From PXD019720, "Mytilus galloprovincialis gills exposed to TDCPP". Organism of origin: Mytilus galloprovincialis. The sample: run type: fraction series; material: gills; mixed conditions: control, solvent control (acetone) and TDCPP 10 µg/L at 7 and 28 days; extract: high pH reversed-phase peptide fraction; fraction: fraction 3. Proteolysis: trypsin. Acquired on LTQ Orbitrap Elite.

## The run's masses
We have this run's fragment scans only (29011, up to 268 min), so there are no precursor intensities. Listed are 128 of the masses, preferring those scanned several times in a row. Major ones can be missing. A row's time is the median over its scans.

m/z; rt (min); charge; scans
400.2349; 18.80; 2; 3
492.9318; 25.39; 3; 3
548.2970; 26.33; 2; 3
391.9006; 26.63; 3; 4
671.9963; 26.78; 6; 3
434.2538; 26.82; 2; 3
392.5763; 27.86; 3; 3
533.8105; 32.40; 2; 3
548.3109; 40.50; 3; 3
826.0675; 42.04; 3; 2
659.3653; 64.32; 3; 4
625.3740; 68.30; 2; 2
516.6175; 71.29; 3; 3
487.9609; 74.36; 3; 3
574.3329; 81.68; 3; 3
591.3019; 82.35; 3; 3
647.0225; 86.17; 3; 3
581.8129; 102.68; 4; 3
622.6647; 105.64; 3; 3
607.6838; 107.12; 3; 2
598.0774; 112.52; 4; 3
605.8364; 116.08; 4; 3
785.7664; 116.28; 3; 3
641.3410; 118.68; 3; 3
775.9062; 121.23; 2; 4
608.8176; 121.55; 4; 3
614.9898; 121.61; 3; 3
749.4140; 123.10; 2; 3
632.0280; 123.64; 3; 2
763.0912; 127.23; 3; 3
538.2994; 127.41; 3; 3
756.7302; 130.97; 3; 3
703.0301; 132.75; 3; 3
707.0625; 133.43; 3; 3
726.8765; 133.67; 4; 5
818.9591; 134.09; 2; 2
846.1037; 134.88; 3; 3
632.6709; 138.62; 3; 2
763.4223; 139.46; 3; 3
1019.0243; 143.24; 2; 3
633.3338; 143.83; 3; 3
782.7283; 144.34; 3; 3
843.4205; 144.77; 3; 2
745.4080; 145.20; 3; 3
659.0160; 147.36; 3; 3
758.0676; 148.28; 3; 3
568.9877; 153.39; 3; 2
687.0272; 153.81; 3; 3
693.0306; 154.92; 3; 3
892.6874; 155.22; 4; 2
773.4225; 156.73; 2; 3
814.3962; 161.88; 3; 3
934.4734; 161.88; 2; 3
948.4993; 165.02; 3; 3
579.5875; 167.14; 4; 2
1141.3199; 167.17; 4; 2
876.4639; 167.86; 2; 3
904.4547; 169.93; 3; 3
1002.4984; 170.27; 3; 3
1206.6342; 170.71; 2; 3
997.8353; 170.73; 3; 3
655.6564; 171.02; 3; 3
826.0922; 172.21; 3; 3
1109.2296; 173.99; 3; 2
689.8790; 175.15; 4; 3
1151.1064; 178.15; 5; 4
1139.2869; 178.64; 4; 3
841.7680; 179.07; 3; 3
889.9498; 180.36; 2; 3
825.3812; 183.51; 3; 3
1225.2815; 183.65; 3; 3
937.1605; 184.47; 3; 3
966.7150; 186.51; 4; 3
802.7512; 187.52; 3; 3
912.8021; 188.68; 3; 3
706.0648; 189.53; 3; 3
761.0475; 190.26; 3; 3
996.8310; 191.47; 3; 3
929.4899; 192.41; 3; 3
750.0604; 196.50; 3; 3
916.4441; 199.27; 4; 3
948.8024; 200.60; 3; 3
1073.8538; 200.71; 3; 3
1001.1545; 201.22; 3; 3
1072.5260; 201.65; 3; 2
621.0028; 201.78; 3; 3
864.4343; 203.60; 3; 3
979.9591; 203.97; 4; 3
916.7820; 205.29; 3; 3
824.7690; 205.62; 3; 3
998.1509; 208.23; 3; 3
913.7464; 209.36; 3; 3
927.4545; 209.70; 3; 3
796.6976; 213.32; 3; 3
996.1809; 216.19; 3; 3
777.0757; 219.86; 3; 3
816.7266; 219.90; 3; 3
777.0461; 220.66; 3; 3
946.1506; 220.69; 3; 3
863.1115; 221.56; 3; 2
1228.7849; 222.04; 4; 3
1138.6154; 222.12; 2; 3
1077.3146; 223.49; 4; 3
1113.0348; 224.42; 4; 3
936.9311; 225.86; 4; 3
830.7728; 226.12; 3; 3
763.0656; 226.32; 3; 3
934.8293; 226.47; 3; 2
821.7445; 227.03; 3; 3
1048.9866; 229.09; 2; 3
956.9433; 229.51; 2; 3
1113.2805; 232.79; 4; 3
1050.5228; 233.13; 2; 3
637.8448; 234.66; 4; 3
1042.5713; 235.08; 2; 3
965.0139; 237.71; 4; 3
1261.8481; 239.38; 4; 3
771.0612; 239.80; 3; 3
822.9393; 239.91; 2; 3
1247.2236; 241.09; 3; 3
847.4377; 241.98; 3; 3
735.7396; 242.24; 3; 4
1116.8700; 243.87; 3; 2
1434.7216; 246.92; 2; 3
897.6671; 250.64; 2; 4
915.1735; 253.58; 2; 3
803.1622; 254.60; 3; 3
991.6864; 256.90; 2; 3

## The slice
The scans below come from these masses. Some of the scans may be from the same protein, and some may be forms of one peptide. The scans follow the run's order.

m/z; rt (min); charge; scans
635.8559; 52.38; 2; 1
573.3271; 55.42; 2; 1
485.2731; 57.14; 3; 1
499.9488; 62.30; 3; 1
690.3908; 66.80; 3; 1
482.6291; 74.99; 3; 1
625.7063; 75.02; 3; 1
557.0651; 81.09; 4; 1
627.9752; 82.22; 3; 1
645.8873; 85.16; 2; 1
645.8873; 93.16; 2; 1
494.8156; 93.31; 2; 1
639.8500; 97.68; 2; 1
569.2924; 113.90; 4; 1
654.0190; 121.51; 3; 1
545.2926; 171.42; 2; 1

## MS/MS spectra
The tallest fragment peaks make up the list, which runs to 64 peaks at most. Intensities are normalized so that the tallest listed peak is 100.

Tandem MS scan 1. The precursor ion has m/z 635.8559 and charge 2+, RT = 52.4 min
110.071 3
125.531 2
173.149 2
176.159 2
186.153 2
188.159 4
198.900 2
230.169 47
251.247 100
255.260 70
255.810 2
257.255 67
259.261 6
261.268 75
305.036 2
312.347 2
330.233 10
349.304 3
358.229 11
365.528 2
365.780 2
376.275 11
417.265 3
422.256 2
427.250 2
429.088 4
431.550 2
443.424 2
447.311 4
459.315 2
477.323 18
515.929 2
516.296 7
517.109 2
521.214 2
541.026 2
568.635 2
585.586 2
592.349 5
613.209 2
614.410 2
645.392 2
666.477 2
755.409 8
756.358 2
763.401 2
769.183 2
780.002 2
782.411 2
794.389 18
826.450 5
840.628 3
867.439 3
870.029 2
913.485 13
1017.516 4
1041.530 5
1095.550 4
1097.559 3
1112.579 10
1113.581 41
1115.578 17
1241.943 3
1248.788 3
Possible sequences:
1. [TMT6plex]-QSAYDTK[TMT6plex], firm, 99%
Protein: non-specific serine/threonine protein kinase (MGAL_10B038689, A0A8B6E8L2)
Peak annotations:
230.17 tag ion
330.23 a1
358.23 b1
376.28 y1
417.27 a2
427.25 b2-H2O
459.32 y2-H2O
477.32 y2
516.30 b3
592.35 y3
755.41 y4
794.39 b5
826.45 y5
913.49 y6

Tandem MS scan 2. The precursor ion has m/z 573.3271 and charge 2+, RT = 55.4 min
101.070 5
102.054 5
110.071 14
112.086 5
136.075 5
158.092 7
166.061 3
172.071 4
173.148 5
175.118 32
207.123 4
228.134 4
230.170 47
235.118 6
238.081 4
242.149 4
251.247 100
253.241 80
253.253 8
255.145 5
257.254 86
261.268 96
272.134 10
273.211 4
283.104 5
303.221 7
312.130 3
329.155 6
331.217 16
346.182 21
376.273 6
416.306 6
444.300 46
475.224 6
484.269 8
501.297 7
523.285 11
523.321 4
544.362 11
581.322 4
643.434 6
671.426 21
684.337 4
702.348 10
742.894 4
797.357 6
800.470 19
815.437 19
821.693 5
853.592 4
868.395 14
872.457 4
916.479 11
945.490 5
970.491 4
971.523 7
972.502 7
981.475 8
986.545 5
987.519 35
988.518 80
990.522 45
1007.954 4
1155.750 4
Possible sequences:
1. [TMT6plex]-TLQVEGNR, good, 90%
Protein: small monomeric GTPase (MGAL_10B040041, A0A8B6C036)
Peak annotations:
101.07 imm. Q
102.05 imm. E
112.09 imm. R-NH3
158.09 y1-NH3
175.12 y1
230.17 tag ion
272.13 y2-NH3
303.22 a1
329.16 y3-NH3
331.22 b1
346.18 y3
416.31 a2
444.30 b2
475.22 y4
544.36 a3
643.43 a4
671.43 b4
684.34 y6-H2O
702.35 y6
800.47 b5
815.44 y7
971.52 b7

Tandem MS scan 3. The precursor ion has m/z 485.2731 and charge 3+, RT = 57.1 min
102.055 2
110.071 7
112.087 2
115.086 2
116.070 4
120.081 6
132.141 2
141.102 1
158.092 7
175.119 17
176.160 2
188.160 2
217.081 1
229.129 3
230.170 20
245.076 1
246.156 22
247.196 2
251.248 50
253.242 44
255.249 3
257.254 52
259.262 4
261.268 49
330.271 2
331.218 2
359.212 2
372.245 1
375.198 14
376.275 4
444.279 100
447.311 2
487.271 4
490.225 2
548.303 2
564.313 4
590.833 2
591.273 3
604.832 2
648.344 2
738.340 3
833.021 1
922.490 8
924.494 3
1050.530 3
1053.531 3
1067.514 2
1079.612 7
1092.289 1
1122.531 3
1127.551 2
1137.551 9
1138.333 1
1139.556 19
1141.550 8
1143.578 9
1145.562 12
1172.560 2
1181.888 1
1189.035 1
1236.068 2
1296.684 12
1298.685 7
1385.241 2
Possible sequences:
1. [TMT6plex]-EK[TMT6plex]FTDEAR, firm, 99%
Protein: ADF-H domain-containing protein (MGAL_10B009277, A0A8B6CEA7)
Peak annotations:
102.06 imm. E
112.09 imm. R-NH3
120.08 imm. F
158.09 y1-NH3
175.12 y1
229.13 y2-NH3
230.17 tag ion
246.16 y2
331.22 a1
359.21 b1
375.20 y3
490.23 y4
548.30 y7++
591.27 y5
604.83 b6++
738.34 y6
1079.61 b5

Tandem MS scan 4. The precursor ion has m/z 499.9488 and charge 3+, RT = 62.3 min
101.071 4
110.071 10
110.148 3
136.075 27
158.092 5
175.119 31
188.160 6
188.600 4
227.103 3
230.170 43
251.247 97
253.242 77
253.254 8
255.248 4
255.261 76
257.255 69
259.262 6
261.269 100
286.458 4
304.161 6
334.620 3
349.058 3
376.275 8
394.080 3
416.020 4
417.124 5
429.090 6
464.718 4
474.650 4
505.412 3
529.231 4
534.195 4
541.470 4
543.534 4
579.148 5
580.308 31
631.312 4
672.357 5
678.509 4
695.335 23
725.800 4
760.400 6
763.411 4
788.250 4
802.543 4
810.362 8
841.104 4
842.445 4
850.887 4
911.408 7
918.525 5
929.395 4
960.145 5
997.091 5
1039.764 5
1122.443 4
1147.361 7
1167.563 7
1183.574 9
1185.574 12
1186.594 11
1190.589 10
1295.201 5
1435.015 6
Possible sequences:
1. [TMT6plex]-K[TMT6plex]TDDLYER, firm, 99%
Protein: Centrosomal protein CEP78 (MGAL_10B032412, A0A8B6HFQ9)
Peak annotations:
136.08 imm. Y
158.09 y1-NH3
175.12 y1
230.17 tag ion
304.16 y2
580.31 y4
695.34 y5
810.36 y6
911.41 y7
918.53 b4

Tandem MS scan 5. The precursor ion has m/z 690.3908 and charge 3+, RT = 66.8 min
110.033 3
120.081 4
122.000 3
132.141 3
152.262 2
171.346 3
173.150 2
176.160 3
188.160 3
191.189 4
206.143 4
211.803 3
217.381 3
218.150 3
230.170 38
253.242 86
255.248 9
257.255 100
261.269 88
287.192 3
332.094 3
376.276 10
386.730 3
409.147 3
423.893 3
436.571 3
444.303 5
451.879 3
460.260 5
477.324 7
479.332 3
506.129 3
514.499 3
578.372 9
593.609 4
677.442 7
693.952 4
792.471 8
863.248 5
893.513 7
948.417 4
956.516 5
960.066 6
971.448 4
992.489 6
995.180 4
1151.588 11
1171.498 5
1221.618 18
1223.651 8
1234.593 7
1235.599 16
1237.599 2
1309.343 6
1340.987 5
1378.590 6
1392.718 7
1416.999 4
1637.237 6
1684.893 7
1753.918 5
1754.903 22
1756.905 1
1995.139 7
Possible sequences:
1. [TMT6plex]-TETK[TMT6plex]EETDVTTK[TMT6plex], good, 90%
Protein: NACHT domain-containing protein (MGAL_10B076997, A0A8B6C7Y2)
Peak annotations:
230.17 tag ion
376.28 y1
460.26 b2
477.32 y2
578.37 y3
677.44 y4
792.47 y5
893.51 y6
1151.59 y8
1392.72 b8

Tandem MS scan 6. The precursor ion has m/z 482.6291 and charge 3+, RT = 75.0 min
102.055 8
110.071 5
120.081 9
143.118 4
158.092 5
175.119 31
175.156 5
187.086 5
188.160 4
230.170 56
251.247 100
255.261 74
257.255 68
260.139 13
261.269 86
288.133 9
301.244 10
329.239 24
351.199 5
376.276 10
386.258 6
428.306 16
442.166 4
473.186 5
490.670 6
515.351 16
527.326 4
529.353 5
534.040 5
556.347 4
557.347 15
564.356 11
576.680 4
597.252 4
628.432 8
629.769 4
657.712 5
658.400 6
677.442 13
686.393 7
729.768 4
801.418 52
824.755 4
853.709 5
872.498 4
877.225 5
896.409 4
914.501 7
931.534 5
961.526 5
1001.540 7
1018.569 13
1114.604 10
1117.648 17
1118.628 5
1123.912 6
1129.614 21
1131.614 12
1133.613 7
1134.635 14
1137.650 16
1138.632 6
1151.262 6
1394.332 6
Possible sequences:
1. [TMT6plex]-VVEEDLK[TMT6plex]R, firm, 99%
Protein: T-complex protein 1 subunit eta (MGAL_10B032682, A0A8B6BET1)
Peak annotations:
102.06 imm. E
158.09 y1-NH3
175.12 y1
230.17 tag ion
301.24 a1
329.24 b1
428.31 b2
473.19 internal VEED
515.35 y2-NH3
529.35 a3
557.35 b3
628.43 y3-NH3
658.40 a4
686.39 b4
801.42 b5
872.50 y5-NH3
914.50 b6
1001.54 y6-NH3
1018.57 y6
1117.65 y7

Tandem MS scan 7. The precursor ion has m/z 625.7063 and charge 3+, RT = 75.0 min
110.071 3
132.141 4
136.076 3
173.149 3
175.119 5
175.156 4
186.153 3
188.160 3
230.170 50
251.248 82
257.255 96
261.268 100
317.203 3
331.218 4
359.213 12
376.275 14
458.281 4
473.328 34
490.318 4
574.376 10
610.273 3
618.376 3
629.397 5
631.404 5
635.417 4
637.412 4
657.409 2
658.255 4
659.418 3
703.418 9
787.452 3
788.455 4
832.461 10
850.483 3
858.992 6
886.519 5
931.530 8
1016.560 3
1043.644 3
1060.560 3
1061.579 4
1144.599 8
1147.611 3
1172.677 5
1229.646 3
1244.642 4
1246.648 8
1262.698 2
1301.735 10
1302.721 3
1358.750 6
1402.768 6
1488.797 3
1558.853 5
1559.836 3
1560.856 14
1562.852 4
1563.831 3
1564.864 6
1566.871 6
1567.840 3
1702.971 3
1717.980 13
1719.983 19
Possible sequences:
1. [TMT6plex]-EVK[TMT6plex]EVEETPK[TMT6plex], firm, 99%
Protein: Uncharacterized protein (MGAL_10B044798, A0A8B6D1E0)
Peak annotations:
230.17 tag ion
331.22 a1
359.21 b1
376.28 y1
458.28 b2
473.33 y2
574.38 y3
703.42 y4
832.46 y5
931.53 y6
1043.64 b5
1301.74 b7

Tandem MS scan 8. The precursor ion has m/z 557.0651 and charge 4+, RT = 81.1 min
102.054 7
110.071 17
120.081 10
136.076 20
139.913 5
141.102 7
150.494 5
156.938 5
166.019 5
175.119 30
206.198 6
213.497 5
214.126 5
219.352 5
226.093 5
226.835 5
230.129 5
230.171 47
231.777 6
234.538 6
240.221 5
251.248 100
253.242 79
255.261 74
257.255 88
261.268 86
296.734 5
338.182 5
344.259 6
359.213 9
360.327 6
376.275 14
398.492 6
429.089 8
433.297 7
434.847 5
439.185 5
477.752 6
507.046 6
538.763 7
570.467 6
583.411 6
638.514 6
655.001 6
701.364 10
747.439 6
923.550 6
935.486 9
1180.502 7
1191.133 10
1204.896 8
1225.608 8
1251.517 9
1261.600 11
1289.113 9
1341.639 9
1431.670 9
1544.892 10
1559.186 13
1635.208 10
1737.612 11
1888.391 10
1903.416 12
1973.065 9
Possible sequences:
1. [TMT6plex]-ELNDK[TMT6plex]EDDK[TMT6plex]IYR, fair, 65%
Protein: RING finger protein 113A (MGAL_10B017780, A0A8B6D297), if the peptide is right
Peak annotations:
102.05 imm. E
136.08 imm. Y
175.12 y1
230.17 tag ion
338.18 y2
359.21 b1
701.36 b4
923.55 y5

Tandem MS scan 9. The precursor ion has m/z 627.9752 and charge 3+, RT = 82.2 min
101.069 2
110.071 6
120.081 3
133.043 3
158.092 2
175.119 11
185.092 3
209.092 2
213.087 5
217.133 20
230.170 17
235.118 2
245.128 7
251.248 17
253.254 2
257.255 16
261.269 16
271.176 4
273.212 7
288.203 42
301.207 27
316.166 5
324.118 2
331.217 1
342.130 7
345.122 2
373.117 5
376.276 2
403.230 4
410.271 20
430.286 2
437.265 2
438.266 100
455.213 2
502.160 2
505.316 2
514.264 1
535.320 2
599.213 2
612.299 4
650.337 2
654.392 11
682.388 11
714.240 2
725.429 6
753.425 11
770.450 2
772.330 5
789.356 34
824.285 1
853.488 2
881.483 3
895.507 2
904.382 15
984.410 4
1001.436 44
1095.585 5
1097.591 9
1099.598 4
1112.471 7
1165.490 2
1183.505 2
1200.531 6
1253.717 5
Possible sequences:
1. [TMT6plex]-AHPFAQPDC[Carbamidomethyl]PEDLR, firm, 99%
Protein: Maleylacetoacetate isomerase (MGAL_10B032754, A0A8B6HT34)
Peak annotations:
110.07 imm. H
120.08 imm. F
133.04 imm. C(cam)
158.09 y1-NH3
175.12 y1
185.09 internal PD-CO
213.09 internal PD
217.13 internal PF-CO
230.17 tag ion
235.12 internal HP
245.13 internal PF
271.18 y2-NH3
273.21 a1
288.20 y2
301.21 b1
316.17 internal PFA
324.12 internal PED-H2O
342.13 internal PED
373.12 internal PDC[Carbamidomethyl]
403.23 y3
410.27 a2
438.27 b2
455.21 internal PEDL
502.16 internal DC[Carbamidomethyl]PE
514.26 y4-H2O
535.32 b3
599.21 internal PDC[Carbamidomethyl]PE
612.30 y5-NH3
654.39 a4
682.39 b4
714.24 internal PDC[Carbamidomethyl]PED
725.43 a5
753.43 b5
772.33 y6-NH3
789.36 y6
853.49 a6
881.48 b6
904.38 y7
984.41 y8-NH3
1001.44 y8
1112.47 y9-NH3
1183.51 y10-NH3
1200.53 y10

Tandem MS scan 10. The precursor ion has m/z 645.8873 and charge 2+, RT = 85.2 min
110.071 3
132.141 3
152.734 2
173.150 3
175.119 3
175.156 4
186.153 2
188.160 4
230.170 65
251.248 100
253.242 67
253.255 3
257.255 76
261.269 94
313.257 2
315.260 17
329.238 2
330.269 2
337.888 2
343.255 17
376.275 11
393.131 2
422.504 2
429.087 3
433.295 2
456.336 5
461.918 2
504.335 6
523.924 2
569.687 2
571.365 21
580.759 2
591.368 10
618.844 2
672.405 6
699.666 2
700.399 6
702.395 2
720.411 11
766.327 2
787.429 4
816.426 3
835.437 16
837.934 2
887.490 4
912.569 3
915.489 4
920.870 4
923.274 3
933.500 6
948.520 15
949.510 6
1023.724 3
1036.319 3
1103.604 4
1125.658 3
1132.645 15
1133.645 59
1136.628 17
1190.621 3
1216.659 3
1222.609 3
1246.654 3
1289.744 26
Possible sequences:
1. [TMT6plex]-IIDESQK[TMT6plex], firm, 98%
Protein: Isoleucine--tRNA ligase, cytoplasmic (MGAL_10B019699, A0A8B6DZ60)
Peak annotations:
230.17 tag ion
315.26 a1
343.26 b1
376.28 y1
456.34 b2
504.34 y2
571.37 b3
591.37 y3
700.40 b4
702.40 y4-H2O
720.41 y4
835.44 y5
915.49 b6
948.52 y6

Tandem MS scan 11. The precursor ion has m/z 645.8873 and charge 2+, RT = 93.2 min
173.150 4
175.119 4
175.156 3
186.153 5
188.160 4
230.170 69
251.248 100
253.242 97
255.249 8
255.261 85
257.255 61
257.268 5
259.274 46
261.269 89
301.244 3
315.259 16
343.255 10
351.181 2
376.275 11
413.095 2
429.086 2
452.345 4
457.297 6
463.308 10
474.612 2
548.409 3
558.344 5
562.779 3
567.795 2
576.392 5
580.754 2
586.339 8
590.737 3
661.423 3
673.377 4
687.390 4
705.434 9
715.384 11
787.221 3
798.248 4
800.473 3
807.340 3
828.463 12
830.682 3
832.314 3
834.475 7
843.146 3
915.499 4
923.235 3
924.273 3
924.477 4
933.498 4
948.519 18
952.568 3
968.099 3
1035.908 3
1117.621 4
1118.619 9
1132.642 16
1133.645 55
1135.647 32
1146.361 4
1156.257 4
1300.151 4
Possible sequences:
1. [TMT6plex]-INEELSK[TMT6plex], good, 90%
Protein: Maleylacetoacetate isomerase (MGAL_10B032754, A0A8B6HT34)
Peak annotations:
230.17 tag ion
315.26 a1
343.26 b1
376.28 y1
457.30 b2
463.31 y2
558.34 a3
576.39 y3
586.34 b3
687.39 a4
705.43 y4
715.38 b4
800.47 a5
828.46 b5
834.48 y5
915.50 b6
948.52 y6

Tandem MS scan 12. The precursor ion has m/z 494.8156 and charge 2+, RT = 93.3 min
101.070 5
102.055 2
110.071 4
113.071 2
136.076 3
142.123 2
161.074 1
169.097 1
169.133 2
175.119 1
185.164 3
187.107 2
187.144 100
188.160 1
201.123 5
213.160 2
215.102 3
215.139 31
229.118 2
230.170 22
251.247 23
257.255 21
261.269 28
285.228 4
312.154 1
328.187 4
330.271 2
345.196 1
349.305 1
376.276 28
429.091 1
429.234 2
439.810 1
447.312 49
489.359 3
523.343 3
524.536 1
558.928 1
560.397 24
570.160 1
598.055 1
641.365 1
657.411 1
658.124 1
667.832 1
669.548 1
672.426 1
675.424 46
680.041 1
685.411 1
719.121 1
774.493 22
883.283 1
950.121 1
Possible sequences:
1. TIVDIAK[TMT6plex], tentative, 50%
2. TLVDIAK[TMT6plex], tentative, 50%
Protein: T-complex protein 1 subunit eta (MGAL_10B032682, A0A8B6BET1)
Peak annotations (first sequence):
185.16 internal IV-CO
187.11 internal VD-CO
187.14 a2
201.12 internal DI-CO
213.16 internal IV
215.10 internal VD
215.14 b2
229.12 internal DI
230.17 tag ion
328.19 internal IVD
376.28 y1
429.23 b4
447.31 y2
560.40 y3
657.41 y4-H2O
675.42 y4
774.49 y5

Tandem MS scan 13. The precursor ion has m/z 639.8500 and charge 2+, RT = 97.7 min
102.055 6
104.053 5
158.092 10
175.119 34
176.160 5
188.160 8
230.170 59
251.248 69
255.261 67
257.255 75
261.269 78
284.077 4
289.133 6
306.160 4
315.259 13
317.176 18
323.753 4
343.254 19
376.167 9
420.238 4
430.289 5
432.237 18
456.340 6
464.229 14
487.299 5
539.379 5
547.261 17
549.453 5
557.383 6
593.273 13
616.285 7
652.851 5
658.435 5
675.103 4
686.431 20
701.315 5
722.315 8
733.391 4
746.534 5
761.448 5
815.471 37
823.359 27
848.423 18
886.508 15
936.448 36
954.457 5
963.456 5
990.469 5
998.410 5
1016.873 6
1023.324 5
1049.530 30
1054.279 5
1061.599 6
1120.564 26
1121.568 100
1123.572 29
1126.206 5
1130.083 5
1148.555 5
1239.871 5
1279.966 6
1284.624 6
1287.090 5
Possible sequences:
1. [TMT6plex]-LITEEASMR, firm, 99%
Protein: Isocitrate dehydrogenase [NAD] subunit, mitochondrial (MGAL_10B075138, A0A8B6CIE6)
Peak annotations:
102.06 imm. E
104.05 imm. M
158.09 y1-NH3
175.12 y1
230.17 tag ion
289.13 y2-NH3
306.16 y2
315.26 a1
343.25 b1
376.17 y3-NH3
456.34 b2
464.23 y4
539.38 b3-H2O
557.38 b3
593.27 y5
658.44 a4
686.43 b4
722.32 y6
815.47 b5
823.36 y7
886.51 b6
936.45 y8

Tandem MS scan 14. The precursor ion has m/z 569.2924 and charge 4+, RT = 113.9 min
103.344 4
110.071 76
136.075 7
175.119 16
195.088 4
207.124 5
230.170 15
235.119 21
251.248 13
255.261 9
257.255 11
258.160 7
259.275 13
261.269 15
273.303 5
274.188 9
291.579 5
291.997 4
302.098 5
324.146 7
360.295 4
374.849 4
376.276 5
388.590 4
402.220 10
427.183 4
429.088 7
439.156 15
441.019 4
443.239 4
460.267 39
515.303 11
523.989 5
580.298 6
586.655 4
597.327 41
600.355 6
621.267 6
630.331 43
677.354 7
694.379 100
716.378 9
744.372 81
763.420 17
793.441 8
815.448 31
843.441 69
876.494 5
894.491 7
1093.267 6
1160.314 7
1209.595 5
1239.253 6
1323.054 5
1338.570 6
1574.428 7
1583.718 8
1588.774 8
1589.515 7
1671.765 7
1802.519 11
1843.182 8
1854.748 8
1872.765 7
Possible sequences:
1. [TMT6plex]-DGLDNVHGEDVTVPHWVR, firm, 99%
Protein: Carboxypeptidase Q (MGAL_10B078938, A0A8B6G952)
Peak annotations:
110.07 imm. H
175.12 y1
195.09 internal HG
207.12 internal PH-CO
230.17 tag ion
235.12 internal PH
274.19 y2
302.10 internal GED
324.15 internal HW
402.22 b2
439.16 internal HGED
443.24 y3-NH3
460.27 y3
515.30 b3
580.30 y4-NH3
597.33 y4
630.33 b4
677.35 y5-NH3
694.38 y5
716.38 a5
744.37 b5
793.44 y6
815.45 a6
843.44 b6
894.49 y7

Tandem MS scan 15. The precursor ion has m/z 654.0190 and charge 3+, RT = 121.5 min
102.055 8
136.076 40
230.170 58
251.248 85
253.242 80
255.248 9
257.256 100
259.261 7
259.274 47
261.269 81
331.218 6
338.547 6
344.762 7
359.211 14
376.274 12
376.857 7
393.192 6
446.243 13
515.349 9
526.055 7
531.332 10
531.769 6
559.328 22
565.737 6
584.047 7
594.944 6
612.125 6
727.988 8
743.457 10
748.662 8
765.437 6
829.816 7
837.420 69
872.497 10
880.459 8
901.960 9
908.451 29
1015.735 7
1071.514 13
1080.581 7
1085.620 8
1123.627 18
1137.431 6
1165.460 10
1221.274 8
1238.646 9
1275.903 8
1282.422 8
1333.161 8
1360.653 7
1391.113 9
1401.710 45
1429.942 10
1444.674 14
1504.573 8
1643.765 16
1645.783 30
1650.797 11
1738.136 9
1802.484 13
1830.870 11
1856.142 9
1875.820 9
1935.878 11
Possible sequences:
1. [TMT6plex]-ESIYDAYEEVRK[TMT6plex], firm, 99%
Protein: ADF-H domain-containing protein (MGAL_10B009277, A0A8B6CEA7)
Peak annotations:
102.06 imm. E
136.08 imm. Y
230.17 tag ion
331.22 a1
359.21 b1
376.27 y1
446.24 b2
515.35 y2-NH3
531.33 a3
559.33 b3
743.46 y4-NH3
837.42 b5
872.50 y5-NH3
880.46 a6
908.45 b6
1071.51 b7
1123.63 y7
1238.65 y8
1401.71 y9

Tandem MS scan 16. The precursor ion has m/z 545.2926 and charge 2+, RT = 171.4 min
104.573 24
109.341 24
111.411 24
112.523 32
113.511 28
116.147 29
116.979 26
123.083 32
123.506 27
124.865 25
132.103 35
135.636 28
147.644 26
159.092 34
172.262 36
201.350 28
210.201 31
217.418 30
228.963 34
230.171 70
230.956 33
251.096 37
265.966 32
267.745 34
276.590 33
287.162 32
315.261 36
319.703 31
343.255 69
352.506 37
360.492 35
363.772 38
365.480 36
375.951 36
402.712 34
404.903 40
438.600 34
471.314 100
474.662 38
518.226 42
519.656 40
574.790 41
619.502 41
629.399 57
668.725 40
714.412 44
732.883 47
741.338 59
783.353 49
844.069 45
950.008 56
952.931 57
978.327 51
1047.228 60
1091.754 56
Possible sequences: none found

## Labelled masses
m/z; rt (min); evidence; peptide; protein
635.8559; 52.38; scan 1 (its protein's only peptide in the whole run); [TMT6plex]-QSAYDTK[TMT6plex]; non-specific serine/threonine protein kinase (A0A8B6E8L2) (rests on one peptide)
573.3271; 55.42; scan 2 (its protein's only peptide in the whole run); [TMT6plex]-TLQVEGNR; small monomeric GTPase (A0A8B6C036) (rests on one peptide)
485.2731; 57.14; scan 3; [TMT6plex]-EK[TMT6plex]FTDEAR; ADF-H domain-containing protein (A0A8B6CEA7)
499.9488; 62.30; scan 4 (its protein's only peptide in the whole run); [TMT6plex]-K[TMT6plex]TDDLYER; Centrosomal protein CEP78 (A0A8B6HFQ9) (rests on one peptide)
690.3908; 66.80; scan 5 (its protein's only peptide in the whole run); [TMT6plex]-TETK[TMT6plex]EETDVTTK[TMT6plex]; NACHT domain-containing protein (A0A8B6C7Y2) (rests on one peptide)
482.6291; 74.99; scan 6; [TMT6plex]-VVEEDLK[TMT6plex]R; T-complex protein 1 subunit eta (A0A8B6BET1)
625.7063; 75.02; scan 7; [TMT6plex]-EVK[TMT6plex]EVEETPK[TMT6plex]; Uncharacterized protein (A0A8B6D1E0)
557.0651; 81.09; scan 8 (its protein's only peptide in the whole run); [TMT6plex]-ELNDK[TMT6plex]EDDK[TMT6plex]IYR (uncertain); RING finger protein 113A (A0A8B6D297), if the peptide is right (rests on one peptide)
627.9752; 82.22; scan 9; [TMT6plex]-AHPFAQPDC[Carbamidomethyl]PEDLR; Maleylacetoacetate isomerase (A0A8B6HT34)
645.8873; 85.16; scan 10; [TMT6plex]-IIDESQK[TMT6plex]; Isoleucine--tRNA ligase, cytoplasmic (A0A8B6DZ60)
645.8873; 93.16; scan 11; [TMT6plex]-INEELSK[TMT6plex]; Maleylacetoacetate isomerase (A0A8B6HT34)
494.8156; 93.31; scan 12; TIVDIAK[TMT6plex] (I or L uncertain); T-complex protein 1 subunit eta (A0A8B6BET1)
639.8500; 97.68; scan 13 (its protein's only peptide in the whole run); [TMT6plex]-LITEEASMR; Isocitrate dehydrogenase [NAD] subunit, mitochondrial (A0A8B6CIE6) (rests on one peptide)
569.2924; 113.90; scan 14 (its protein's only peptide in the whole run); [TMT6plex]-DGLDNVHGEDVTVPHWVR; Carboxypeptidase Q (A0A8B6G952) (rests on one peptide)
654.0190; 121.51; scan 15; [TMT6plex]-ESIYDAYEEVRK[TMT6plex]; ADF-H domain-containing protein (A0A8B6CEA7)
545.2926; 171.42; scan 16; not assigned; -

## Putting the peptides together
- Scans 3 and 15: 2 peptides of ADF-H domain-containing protein (MGAL_10B009277, A0A8B6CEA7). These scans cover residues 7-18 and 50-57 of its 81 residues.
- Scans 6 and 12: 2 peptides of T-complex protein 1 subunit eta (MGAL_10B032682, A0A8B6BET1). These scans cover residues 84-90 and 320-327 of its 549 residues.
- Scans 9 and 11: 2 peptides of Maleylacetoacetate isomerase (MGAL_10B032754, A0A8B6HT34). These scans cover residues 206-212 and 219-232 of its 234 residues.